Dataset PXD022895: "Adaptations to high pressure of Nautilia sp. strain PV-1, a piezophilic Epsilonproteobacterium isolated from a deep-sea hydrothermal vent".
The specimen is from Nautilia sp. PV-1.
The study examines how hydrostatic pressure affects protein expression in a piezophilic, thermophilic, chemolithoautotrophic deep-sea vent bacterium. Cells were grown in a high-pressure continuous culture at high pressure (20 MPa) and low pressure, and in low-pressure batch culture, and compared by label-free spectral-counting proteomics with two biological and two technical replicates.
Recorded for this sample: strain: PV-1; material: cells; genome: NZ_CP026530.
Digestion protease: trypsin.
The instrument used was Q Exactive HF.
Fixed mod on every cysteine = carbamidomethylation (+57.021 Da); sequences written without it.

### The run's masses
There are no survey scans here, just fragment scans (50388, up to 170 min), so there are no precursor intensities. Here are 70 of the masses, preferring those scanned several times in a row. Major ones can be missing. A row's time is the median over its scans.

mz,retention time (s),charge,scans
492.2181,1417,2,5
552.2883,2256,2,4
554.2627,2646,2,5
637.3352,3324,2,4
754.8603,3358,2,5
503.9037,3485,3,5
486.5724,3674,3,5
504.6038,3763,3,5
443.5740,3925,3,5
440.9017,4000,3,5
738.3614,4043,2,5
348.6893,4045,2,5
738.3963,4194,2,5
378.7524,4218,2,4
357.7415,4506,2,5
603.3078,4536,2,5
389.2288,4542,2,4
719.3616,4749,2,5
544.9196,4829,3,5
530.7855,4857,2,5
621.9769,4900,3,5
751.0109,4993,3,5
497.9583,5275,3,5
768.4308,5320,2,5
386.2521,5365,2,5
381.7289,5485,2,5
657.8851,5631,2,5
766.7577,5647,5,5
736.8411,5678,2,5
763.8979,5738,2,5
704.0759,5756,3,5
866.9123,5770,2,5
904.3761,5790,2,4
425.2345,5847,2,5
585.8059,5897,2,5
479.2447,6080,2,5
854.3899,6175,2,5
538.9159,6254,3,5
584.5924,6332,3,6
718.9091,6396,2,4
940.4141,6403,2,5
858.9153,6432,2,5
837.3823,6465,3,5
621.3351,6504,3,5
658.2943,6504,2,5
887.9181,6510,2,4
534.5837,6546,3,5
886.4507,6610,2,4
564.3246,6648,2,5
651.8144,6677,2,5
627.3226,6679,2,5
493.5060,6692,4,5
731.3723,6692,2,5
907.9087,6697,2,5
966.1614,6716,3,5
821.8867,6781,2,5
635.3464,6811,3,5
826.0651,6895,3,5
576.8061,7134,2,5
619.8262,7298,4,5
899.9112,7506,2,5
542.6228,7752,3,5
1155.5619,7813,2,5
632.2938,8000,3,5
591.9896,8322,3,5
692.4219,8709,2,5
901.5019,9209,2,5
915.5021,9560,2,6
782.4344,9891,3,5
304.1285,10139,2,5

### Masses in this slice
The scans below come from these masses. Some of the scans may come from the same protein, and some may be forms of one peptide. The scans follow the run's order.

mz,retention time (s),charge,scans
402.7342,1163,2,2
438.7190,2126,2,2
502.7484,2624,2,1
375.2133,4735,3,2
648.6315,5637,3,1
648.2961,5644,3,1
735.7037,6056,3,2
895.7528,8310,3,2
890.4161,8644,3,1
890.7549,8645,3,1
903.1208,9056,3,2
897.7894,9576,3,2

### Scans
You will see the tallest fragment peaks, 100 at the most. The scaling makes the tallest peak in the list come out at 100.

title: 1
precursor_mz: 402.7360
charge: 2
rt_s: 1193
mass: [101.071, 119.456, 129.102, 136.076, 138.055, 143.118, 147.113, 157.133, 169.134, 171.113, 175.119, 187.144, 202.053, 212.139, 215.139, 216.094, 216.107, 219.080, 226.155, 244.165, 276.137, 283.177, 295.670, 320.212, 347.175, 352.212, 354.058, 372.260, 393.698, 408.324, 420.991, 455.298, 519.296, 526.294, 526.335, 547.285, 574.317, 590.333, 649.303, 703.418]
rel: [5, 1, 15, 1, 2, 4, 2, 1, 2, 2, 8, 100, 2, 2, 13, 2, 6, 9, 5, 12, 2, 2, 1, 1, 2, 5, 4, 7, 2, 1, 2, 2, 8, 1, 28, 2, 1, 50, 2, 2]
Ions assigned: 147.113 is y1 +K, 244.165 is y2 +P, 372.260 is y3 +K, 519.296 is y4 +M[+15.9949], 590.333 is y5 +A, 295.670 is y5++, 703.418 is y6 +L, 352.212 is y6++, 215.139 is b2 +TL, 129.102 is y1-H2O, 226.155 is y2-H2O, 455.298 is y4-CH4SO, 526.335 is y5-CH4SO, 320.212 is y6-CH4SO++, 187.144 is a2, 219.080 is int(AM[+15.9949]), 276.137 is int(M[+15.9949]K), 347.175 is int(AM[+15.9949]K)
Candidate: TLAM[+15.9949]KPK (0.99)
Source protein: Probable ABC transporter ATP-binding protein PEB1C (NAMH_0585, B9L8P3, Nautilia profundicola)

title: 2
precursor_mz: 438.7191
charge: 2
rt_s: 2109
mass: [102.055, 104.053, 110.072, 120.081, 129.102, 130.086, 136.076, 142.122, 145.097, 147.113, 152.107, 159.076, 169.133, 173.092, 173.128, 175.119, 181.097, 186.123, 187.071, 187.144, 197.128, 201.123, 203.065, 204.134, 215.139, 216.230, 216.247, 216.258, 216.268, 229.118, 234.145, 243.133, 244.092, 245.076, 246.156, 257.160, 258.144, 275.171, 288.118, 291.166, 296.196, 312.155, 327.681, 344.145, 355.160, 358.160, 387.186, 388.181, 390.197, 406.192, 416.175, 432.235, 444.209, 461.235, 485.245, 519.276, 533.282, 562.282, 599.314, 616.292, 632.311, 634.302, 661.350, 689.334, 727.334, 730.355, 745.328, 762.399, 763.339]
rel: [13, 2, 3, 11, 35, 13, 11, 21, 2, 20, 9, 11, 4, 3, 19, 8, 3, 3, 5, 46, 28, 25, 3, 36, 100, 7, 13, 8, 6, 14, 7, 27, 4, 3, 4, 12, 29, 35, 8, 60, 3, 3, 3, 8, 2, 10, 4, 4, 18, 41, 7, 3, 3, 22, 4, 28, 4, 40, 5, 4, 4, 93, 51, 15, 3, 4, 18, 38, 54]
Ions assigned: 147.113 is y1 +K, 204.134 is y2 +G, 291.166 is y3 +S, 406.192 is y4 +D, 519.276 is y5 +I, 634.302 is y6 +D, 763.339 is y7 +E, 243.133 is b2 +LE, 358.160 is b3 +D, 129.102 is y1-H2O, 130.086 is y1-NH3, 186.123 is y2-H2O, 388.181 is y4-H2O, 616.292 is y6-H2O, 745.328 is y7-H2O, 215.139 is a2, 201.123 is int(DI-CO), 203.065 is int(DS), 229.118 is int(DI), 245.076 is int(ED), 344.145 is int(DID), 102.055 is imm. E
Candidate: LEDIDSGK (0.99)
Source protein: Probable ABC transporter ATP-binding protein PEB1C (NAMH_0585, B9L8P3, Nautilia profundicola)

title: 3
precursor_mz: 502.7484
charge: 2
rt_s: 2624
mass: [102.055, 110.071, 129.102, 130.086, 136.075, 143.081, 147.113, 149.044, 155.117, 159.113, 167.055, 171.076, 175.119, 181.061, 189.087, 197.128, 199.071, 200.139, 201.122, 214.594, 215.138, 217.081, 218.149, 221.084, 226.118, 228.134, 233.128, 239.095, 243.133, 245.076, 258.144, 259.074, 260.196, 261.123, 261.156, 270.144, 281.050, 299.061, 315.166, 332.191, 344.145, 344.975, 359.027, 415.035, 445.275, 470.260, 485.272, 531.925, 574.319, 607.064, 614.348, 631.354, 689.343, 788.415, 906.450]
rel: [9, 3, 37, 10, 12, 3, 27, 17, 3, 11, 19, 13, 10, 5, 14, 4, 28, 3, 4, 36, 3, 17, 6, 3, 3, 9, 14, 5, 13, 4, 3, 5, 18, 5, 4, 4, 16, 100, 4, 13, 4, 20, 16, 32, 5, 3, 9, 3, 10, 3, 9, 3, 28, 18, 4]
Ions assigned: nothing assigned
Candidate: unknown

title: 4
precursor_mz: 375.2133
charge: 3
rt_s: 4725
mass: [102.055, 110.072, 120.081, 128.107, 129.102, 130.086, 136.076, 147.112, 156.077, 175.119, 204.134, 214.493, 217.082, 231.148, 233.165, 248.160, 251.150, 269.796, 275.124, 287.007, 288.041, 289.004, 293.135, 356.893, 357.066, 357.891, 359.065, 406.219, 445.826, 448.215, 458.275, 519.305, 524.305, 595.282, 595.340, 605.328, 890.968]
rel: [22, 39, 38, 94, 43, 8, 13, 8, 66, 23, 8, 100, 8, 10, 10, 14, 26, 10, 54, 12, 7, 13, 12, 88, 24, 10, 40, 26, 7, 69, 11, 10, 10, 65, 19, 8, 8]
Ions assigned: 156.077 is y1 +H, 293.135 is y2 +H, 406.219 is y3 +L, 519.305 is y4 +I, 605.328 is b5, 275.124 is y2-H2O, 458.275 is b4-H2O, 102.055 is imm. E, 110.072 is imm. H, 120.081 is imm. F
Candidate: KFLSEILHH (0.85)
Source protein: Probable ABC transporter ATP-binding protein PEB1C (NAMH_0585, B9L8P3, Nautilia profundicola)

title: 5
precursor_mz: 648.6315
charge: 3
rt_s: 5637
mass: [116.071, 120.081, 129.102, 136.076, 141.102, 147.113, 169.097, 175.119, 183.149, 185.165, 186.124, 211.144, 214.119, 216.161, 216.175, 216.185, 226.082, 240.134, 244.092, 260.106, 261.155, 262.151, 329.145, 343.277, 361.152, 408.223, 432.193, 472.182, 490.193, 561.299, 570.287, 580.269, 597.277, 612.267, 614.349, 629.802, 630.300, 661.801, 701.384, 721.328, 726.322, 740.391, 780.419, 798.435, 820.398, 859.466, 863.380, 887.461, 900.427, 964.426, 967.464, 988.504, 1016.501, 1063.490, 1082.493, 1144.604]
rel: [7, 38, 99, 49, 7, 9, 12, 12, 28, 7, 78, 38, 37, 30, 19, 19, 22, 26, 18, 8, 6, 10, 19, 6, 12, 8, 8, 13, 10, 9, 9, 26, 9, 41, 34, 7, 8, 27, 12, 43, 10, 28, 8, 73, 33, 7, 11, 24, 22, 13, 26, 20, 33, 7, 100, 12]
Ions assigned: 175.119 is y1 +R, 597.277 is y5, 726.322 is y6 +E, 863.380 is y7 +H, 432.193 is y7++, 964.426 is y8 +T, 1063.490 is y9 +V, 612.267 is y10++ +C, 661.801 is y11++ +V, 244.092 is b2 +EN, 900.427 is y8-CH4SO, 580.269 is y10-CH4SO++, 629.802 is y11-CH4SO++, 226.082 is b2-H2O, 490.193 is b4-H2O, 361.152 is int(CVT), 120.081 is imm. F, 136.076 is imm. Y, 630.300 is y11-CH4SO++ 13C
Candidate: ENYTIVCVTHEM[+15.9949]GFAR with an M+1 precursor (0.99)
Source protein: Probable ABC transporter ATP-binding protein PEB1C (NAMH_0585, B9L8P3, Nautilia profundicola)

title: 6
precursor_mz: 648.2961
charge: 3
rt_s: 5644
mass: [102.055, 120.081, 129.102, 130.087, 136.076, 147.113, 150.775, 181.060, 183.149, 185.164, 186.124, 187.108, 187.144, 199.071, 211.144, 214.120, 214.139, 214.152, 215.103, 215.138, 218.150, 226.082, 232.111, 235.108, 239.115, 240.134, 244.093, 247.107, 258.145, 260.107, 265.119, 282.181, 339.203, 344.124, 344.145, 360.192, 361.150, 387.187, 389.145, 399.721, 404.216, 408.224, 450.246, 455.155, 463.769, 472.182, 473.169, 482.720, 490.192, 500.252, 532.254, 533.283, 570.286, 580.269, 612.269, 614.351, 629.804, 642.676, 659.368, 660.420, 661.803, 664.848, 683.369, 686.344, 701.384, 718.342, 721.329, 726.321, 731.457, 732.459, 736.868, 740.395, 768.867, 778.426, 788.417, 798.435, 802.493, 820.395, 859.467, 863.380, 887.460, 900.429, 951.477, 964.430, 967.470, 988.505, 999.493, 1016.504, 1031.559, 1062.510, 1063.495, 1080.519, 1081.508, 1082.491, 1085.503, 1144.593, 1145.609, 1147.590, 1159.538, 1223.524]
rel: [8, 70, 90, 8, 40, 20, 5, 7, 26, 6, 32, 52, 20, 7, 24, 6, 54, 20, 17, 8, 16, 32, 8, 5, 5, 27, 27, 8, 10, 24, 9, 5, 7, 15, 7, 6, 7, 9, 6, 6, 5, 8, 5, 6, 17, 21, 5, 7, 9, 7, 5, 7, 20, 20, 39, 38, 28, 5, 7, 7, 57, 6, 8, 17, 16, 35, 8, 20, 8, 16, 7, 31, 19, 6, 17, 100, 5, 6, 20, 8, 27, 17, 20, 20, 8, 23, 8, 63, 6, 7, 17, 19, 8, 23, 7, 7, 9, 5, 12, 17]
Ions assigned: 450.246 is y4, 726.321 is y6 +EM[+15.9949], 863.380 is y7 +H, 964.430 is y8 +T, 482.720 is y8++, 1063.495 is y9 +V, 532.254 is y9++, 1223.524 is y10 +C, 612.269 is y10++, 661.803 is y11++ +V, 718.342 is y12++ +I, 768.867 is y13++ +T, 244.093 is b2 +EN, 533.283 is y5-CH4SO, 900.429 is y8-CH4SO, 500.252 is y9-CH4SO++, 1159.538 is y10-CH4SO, 580.269 is y10-CH4SO++, 629.804 is y11-CH4SO++, 686.344 is y12-CH4SO++, 736.868 is y13-CH4SO++, 226.082 is b2-H2O, 389.145 is b3-H2O, 490.192 is b4-H2O, 102.055 is a1, 120.081 is imm. F, 136.076 is imm. Y
Candidate: ENYTIVCVTHEM[+15.9949]GFAR (0.99)
Source protein: Probable ABC transporter ATP-binding protein PEB1C (NAMH_0585, B9L8P3, Nautilia profundicola)

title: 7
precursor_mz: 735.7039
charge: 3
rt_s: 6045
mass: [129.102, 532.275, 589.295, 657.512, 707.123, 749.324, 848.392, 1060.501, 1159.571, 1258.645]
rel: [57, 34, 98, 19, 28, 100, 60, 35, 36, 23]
Ions assigned: 532.275 is y6, 589.295 is y7 +G, 749.324 is y8 +C, 848.392 is y9 +V, 1060.501 is b10, 1159.571 is b11 +V, 1258.645 is b12 +V, 129.102 is a2
Candidate: GVNFNVDKGEVVVVCGPSGSGK (0.90)
Source protein: Probable ABC transporter ATP-binding protein PEB1C (NAMH_0585, B9L8P3, Nautilia profundicola)

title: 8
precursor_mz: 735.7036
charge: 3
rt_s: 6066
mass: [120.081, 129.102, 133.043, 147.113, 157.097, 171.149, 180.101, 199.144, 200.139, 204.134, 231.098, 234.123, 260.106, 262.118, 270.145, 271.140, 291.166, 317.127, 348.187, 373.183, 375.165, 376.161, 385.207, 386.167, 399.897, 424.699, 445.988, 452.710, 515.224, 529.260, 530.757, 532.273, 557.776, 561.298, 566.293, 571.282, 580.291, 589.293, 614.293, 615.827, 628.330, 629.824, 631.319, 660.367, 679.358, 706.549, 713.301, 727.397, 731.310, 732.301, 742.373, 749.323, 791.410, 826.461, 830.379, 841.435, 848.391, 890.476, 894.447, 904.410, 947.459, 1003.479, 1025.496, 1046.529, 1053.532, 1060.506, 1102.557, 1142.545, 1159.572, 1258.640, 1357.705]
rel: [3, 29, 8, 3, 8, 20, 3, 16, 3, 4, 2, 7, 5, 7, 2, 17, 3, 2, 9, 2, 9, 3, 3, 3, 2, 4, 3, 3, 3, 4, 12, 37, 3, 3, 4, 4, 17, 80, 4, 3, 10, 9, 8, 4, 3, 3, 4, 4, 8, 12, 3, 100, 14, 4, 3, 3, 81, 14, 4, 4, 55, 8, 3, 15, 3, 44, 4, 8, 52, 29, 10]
The same precursor as scan 7 and at about the same time. Recurring here: scan 7's b10, b11, b12, y6, y7, y8 and y9.
Ions assigned: 147.113 is y1 +K, 204.134 is y2 +G, 291.166 is y3 +S, 348.187 is y4 +G, 532.273 is y6 +PS, 589.293 is y7 +G, 749.323 is y8 +C, 375.165 is y8++, 848.391 is y9 +V, 424.699 is y9++, 947.459 is y10 +V, 1046.529 is y11 +V, 894.447 is y18++, 157.097 is b2 +GV, 271.140 is b3 +N, 631.319 is b6 +FNV, 1060.506 is b10, 530.757 is b10++, 1159.572 is b11 +V, 580.291 is b11++, 1258.640 is b12 +V, 629.824 is b12++, 1357.705 is b13 +V, 679.358 is b13++, 571.282 is y7-H2O, 731.310 is y8-H2O, 732.301 is y8-NH3, 830.379 is y9-H2O, 515.224 is b5-NH3, 614.293 is b6-NH3, 1142.545 is b11-NH3, 129.102 is a2, 171.149 is int(VV-CO), 199.144 is int(VV), 234.123 is int(NF-CO), 260.106 is int(VC), 262.118 is int(NF), 317.127 is int(VCG), 376.161 is int(NFN), 385.207 is int(GEVV), 386.167 is int(PSGSG), 120.081 is imm. F, 133.043 is imm. C(cam)
Candidate: GVNFNVDKGEVVVVCGPSGSGK (0.99)
Source protein: Probable ABC transporter ATP-binding protein PEB1C (NAMH_0585, B9L8P3, Nautilia profundicola)

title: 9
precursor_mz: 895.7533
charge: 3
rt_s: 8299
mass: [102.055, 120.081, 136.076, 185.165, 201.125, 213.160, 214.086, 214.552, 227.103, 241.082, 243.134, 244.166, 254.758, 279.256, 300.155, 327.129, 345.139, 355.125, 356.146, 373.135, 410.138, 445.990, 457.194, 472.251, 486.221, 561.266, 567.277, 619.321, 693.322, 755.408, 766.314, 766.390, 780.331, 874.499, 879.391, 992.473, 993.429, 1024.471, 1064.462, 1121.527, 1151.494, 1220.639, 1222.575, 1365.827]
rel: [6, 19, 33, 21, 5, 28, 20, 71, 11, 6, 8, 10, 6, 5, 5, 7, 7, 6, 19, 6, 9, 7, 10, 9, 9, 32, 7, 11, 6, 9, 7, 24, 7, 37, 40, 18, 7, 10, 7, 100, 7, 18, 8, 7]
Ions assigned: 244.166 is y2 +PK, 472.251 is y4 +NN, 619.321 is y5 +F, 766.390 is y6 +F, 1024.471 is y8 +EE, 1121.527 is y9 +P, 561.266 is y9++, 1222.575 is y10 +T, 213.160 is b2 +IV, 693.322 is b6, 879.391 is b8 +GE, 992.473 is b9 +I, 185.165 is a2, 227.103 is int(PE), 243.134 is int(EI), 300.155 is int(GEI), 327.129 is int(ENT-H2O), 345.139 is int(ENT), 355.125 is int(EEN-H2O), 356.146 is int(PEE), 373.135 is int(EEN), 410.138 is int(FM[+15.9949]D), 457.194 is int(TPEE), 102.055 is imm. E, 120.081 is imm. F
Candidate: IVFM[+15.9949]DAGEIVEENTPEEFFNNPK (0.99)
Source protein: Probable ABC transporter ATP-binding protein PEB1C (NAMH_0585, B9L8P3, Nautilia profundicola)

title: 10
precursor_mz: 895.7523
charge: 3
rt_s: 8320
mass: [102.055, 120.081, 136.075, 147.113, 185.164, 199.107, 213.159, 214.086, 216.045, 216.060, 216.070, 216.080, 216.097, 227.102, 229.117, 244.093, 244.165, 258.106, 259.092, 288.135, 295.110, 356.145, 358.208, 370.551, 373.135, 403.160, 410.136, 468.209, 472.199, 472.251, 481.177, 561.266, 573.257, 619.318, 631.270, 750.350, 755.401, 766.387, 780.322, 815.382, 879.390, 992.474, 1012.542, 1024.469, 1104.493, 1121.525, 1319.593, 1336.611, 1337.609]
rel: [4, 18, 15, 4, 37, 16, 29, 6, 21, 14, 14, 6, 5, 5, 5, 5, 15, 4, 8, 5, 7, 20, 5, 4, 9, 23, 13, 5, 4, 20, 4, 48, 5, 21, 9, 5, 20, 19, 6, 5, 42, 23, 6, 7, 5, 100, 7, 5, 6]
Same precursor as scan 9 and at about the same time. Shared peaks include scan 9's b9, y2, y4, y5, y6, y8, y9 and y9++.
Ions assigned: 147.113 is y1 +K, 244.165 is y2 +P, 358.208 is y3 +N, 472.251 is y4 +N, 619.318 is y5 +F, 766.387 is y6 +F, 1024.469 is y8 +EE, 1121.525 is y9 +P, 561.266 is y9++, 1336.611 is y11 +NT, 213.159 is b2 +IV, 750.350 is b7, 879.390 is b8 +E, 992.474 is b9 +I, 1104.493 is y9-NH3, 1319.593 is y11-NH3, 185.164 is a2, 199.107 is int(TP), 216.097 is int(NT), 227.102 is int(PE), 229.117 is int(VE), 244.093 is int(EN), 258.106 is int(AGE), 259.092 is int(EE), 295.110 is int(FM[+15.9949]), 356.145 is int(PEE), 373.135 is int(EEN), 410.136 is int(FM[+15.9949]D), 481.177 is int(FM[+15.9949]DA), 102.055 is imm. E, 120.081 is imm. F, 1337.609 is y11 13C
Candidate: IVFM[+15.9949]DAGEIVEENTPEEFFNNPK (0.99)
Source protein: Probable ABC transporter ATP-binding protein PEB1C (NAMH_0585, B9L8P3, Nautilia profundicola)

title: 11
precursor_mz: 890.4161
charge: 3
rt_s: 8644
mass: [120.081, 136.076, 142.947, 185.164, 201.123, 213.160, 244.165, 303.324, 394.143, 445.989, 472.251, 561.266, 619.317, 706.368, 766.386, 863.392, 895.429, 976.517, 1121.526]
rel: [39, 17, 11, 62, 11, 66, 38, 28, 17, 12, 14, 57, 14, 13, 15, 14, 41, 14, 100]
Relative to scan 10, this peptide measures about 16.01 Da lighter. Shared peaks include that scan's b2, y2, y4, y5, y6, y9 and y9++. Shifted by that mass: that scan's b8 to 863.392.
Ions assigned: 244.165 is y2 +PK, 472.251 is y4 +NN, 619.317 is y5 +F, 766.386 is y6 +F, 895.429 is y7 +E, 1121.526 is y9 +PE, 561.266 is y9++, 213.160 is b2 +IV, 863.392 is b8, 185.164 is a2, 394.143 is int(FMD), 120.081 is imm. F
Candidate: IVFMDAGEIVEENTPEEFFNNPK (0.90)
Source protein: Probable ABC transporter ATP-binding protein PEB1C (NAMH_0585, B9L8P3, Nautilia profundicola)

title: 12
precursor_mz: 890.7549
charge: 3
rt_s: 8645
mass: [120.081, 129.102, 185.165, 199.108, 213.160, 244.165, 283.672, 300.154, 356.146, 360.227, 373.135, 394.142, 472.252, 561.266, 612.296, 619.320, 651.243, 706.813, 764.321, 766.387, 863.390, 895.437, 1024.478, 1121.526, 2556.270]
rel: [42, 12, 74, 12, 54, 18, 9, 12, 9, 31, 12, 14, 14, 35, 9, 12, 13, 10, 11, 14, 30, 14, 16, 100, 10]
Ions assigned: 244.165 is y2 +PK, 472.252 is y4 +NN, 619.320 is y5 +F, 766.387 is y6 +F, 895.437 is y7 +E, 1024.478 is y8 +E, 1121.526 is y9 +P, 561.266 is y9++, 213.160 is b2 +IV, 360.227 is b3 +F, 863.390 is b8, 129.102 is y1-H2O, 185.165 is a2, 199.108 is int(TP), 300.154 is int(GEI), 356.146 is int(PEE), 373.135 is int(EEN), 394.142 is int(FMD), 764.321 is int(PEEFFN), 120.081 is imm. F
Candidate: IVFMDAGEIVEENTPEEFFNNPK with an M+1 precursor (0.90)
Source protein: Probable ABC transporter ATP-binding protein PEB1C (NAMH_0585, B9L8P3, Nautilia profundicola)

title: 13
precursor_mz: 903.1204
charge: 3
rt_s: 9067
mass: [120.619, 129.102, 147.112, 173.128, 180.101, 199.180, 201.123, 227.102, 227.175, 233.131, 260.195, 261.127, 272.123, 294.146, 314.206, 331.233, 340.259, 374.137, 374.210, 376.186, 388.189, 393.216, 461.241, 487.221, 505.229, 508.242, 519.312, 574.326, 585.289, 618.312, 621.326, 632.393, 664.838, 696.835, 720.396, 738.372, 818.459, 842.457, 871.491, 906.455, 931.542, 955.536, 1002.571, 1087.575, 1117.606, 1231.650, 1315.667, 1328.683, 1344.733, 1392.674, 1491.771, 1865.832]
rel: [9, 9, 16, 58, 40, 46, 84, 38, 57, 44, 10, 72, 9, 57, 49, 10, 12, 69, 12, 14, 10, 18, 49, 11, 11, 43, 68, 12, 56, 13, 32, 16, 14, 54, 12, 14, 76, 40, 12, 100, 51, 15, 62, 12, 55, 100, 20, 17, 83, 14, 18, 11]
Ions assigned: 147.112 is y1 +K, 294.146 is y2 +M[+15.9949], 393.216 is y3 +V, 508.242 is y4 +D, 621.326 is y5 +L, 720.396 is y6 +V, 906.455 is y8 +GE, 1392.674 is y12, 696.835 is y12++, 227.175 is b2 +II, 340.259 is b3 +L, 1087.575 is b10, 1315.667 is b12 +LD, 129.102 is y1-H2O, 376.186 is y3-NH3, 842.457 is y8-CH4SO, 955.536 is y9-CH4SO, 664.838 is y12-CH4SO++, 199.180 is a2, 374.137 is int(PEM[+15.9949]), 487.221 is int(PEM[+15.9949]I), 505.229 is int(LFDE), 585.289 is int(PTSALD)
Candidate: IILFDEPTSALDPEM[+15.9949]IGEVLDVM[+15.9949]K (0.90)
Source protein: Probable ABC transporter ATP-binding protein PEB1C (NAMH_0585, B9L8P3, Nautilia profundicola)
Probable co-eluting peptide: TVIM[+15.9949]LNDAIDAISTALK, charge 2, m/z 902.99; its peaks: 201.123 is b2, 260.195 is y2, 314.206 is b3, 331.233 is y3, 461.241 is b4, 519.312 is y5, 574.326 is b5, 632.393 is y6, 818.459 is y8, 931.542 is y9, 1117.606 is y11, 1231.650 is y12, 1344.733 is y13, 1491.771 is y14

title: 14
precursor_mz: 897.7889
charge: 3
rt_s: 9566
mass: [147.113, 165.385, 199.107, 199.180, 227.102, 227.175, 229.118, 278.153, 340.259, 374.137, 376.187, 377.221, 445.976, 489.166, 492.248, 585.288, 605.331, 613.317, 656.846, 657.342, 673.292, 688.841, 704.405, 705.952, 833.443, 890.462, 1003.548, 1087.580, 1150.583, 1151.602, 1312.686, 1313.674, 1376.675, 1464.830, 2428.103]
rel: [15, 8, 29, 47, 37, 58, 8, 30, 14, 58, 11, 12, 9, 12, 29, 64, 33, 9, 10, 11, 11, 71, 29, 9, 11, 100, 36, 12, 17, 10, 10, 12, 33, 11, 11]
Relative to scan 13, the neutral mass is about 15.99 Da lighter. Recurring here: that scan's b2, b3 and y1. Moved by the same mass: scan 13's y2 to 278.153, y3 to 377.221, y4 to 492.248, y5 to 605.331, y6 to 704.405.
Ions assigned: 147.113 is y1 +K, 278.153 is y2 +M, 377.221 is y3 +V, 492.248 is y4 +D, 605.331 is y5 +L, 704.405 is y6 +V, 833.443 is y7 +E, 890.462 is y8 +G, 1003.548 is y9 +I, 1150.583 is y10 +M[+15.9949], 1376.675 is y12 +PE, 688.841 is y12++, 227.175 is b2 +II, 340.259 is b3 +L, 1312.686 is y12-CH4SO, 656.846 is y12-CH4SO++, 199.180 is a2, 199.107 is int(PT), 227.102 is int(EP), 229.118 is int(LD), 374.137 is int(PEM[+15.9949]), 376.187 is int(LFD), 489.166 is int(DPEM[+15.9949]), 585.288 is int(PTSALD), 657.342 is y12-CH4SO++ 13C
Candidate: IILFDEPTSALDPEM[+15.9949]IGEVLDVMK (0.99)
Source protein: Probable ABC transporter ATP-binding protein PEB1C (NAMH_0585, B9L8P3, Nautilia profundicola)

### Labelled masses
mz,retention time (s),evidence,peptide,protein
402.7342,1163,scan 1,TLAM[+15.9949]KPK,Probable ABC transporter ATP-binding protein PEB1C (B9L8P3)
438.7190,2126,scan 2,LEDIDSGK,Probable ABC transporter ATP-binding protein PEB1C (B9L8P3)
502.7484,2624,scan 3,not assigned,-
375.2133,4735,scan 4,KFLSEILHH,Probable ABC transporter ATP-binding protein PEB1C (B9L8P3)
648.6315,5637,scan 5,ENYTIVCVTHEM[+15.9949]GFAR with an M+1 precursor,Probable ABC transporter ATP-binding protein PEB1C (B9L8P3)
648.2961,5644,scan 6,ENYTIVCVTHEM[+15.9949]GFAR,Probable ABC transporter ATP-binding protein PEB1C (B9L8P3)
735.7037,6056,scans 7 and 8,GVNFNVDKGEVVVVCGPSGSGK,Probable ABC transporter ATP-binding protein PEB1C (B9L8P3)
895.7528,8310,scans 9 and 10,IVFM[+15.9949]DAGEIVEENTPEEFFNNPK,Probable ABC transporter ATP-binding protein PEB1C (B9L8P3)
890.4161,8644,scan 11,IVFMDAGEIVEENTPEEFFNNPK,Probable ABC transporter ATP-binding protein PEB1C (B9L8P3)
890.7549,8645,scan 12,IVFMDAGEIVEENTPEEFFNNPK with an M+1 precursor,Probable ABC transporter ATP-binding protein PEB1C (B9L8P3)
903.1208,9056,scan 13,IILFDEPTSALDPEM[+15.9949]IGEVLDVM[+15.9949]K,Probable ABC transporter ATP-binding protein PEB1C (B9L8P3)
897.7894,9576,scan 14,IILFDEPTSALDPEM[+15.9949]IGEVLDVMK,Probable ABC transporter ATP-binding protein PEB1C (B9L8P3)

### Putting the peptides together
- Scans 1, 2, 4, 5, 6, 7, 8, 9, 10, 11, 12, 13 and 14: 7 peptides of Probable ABC transporter ATP-binding protein PEB1C (NAMH_0585, B9L8P3, Nautilia profundicola). These scans cover residues 22-43, 53-60, 153-183, 188-203, 209-231 and 237-245 of its 245 residues.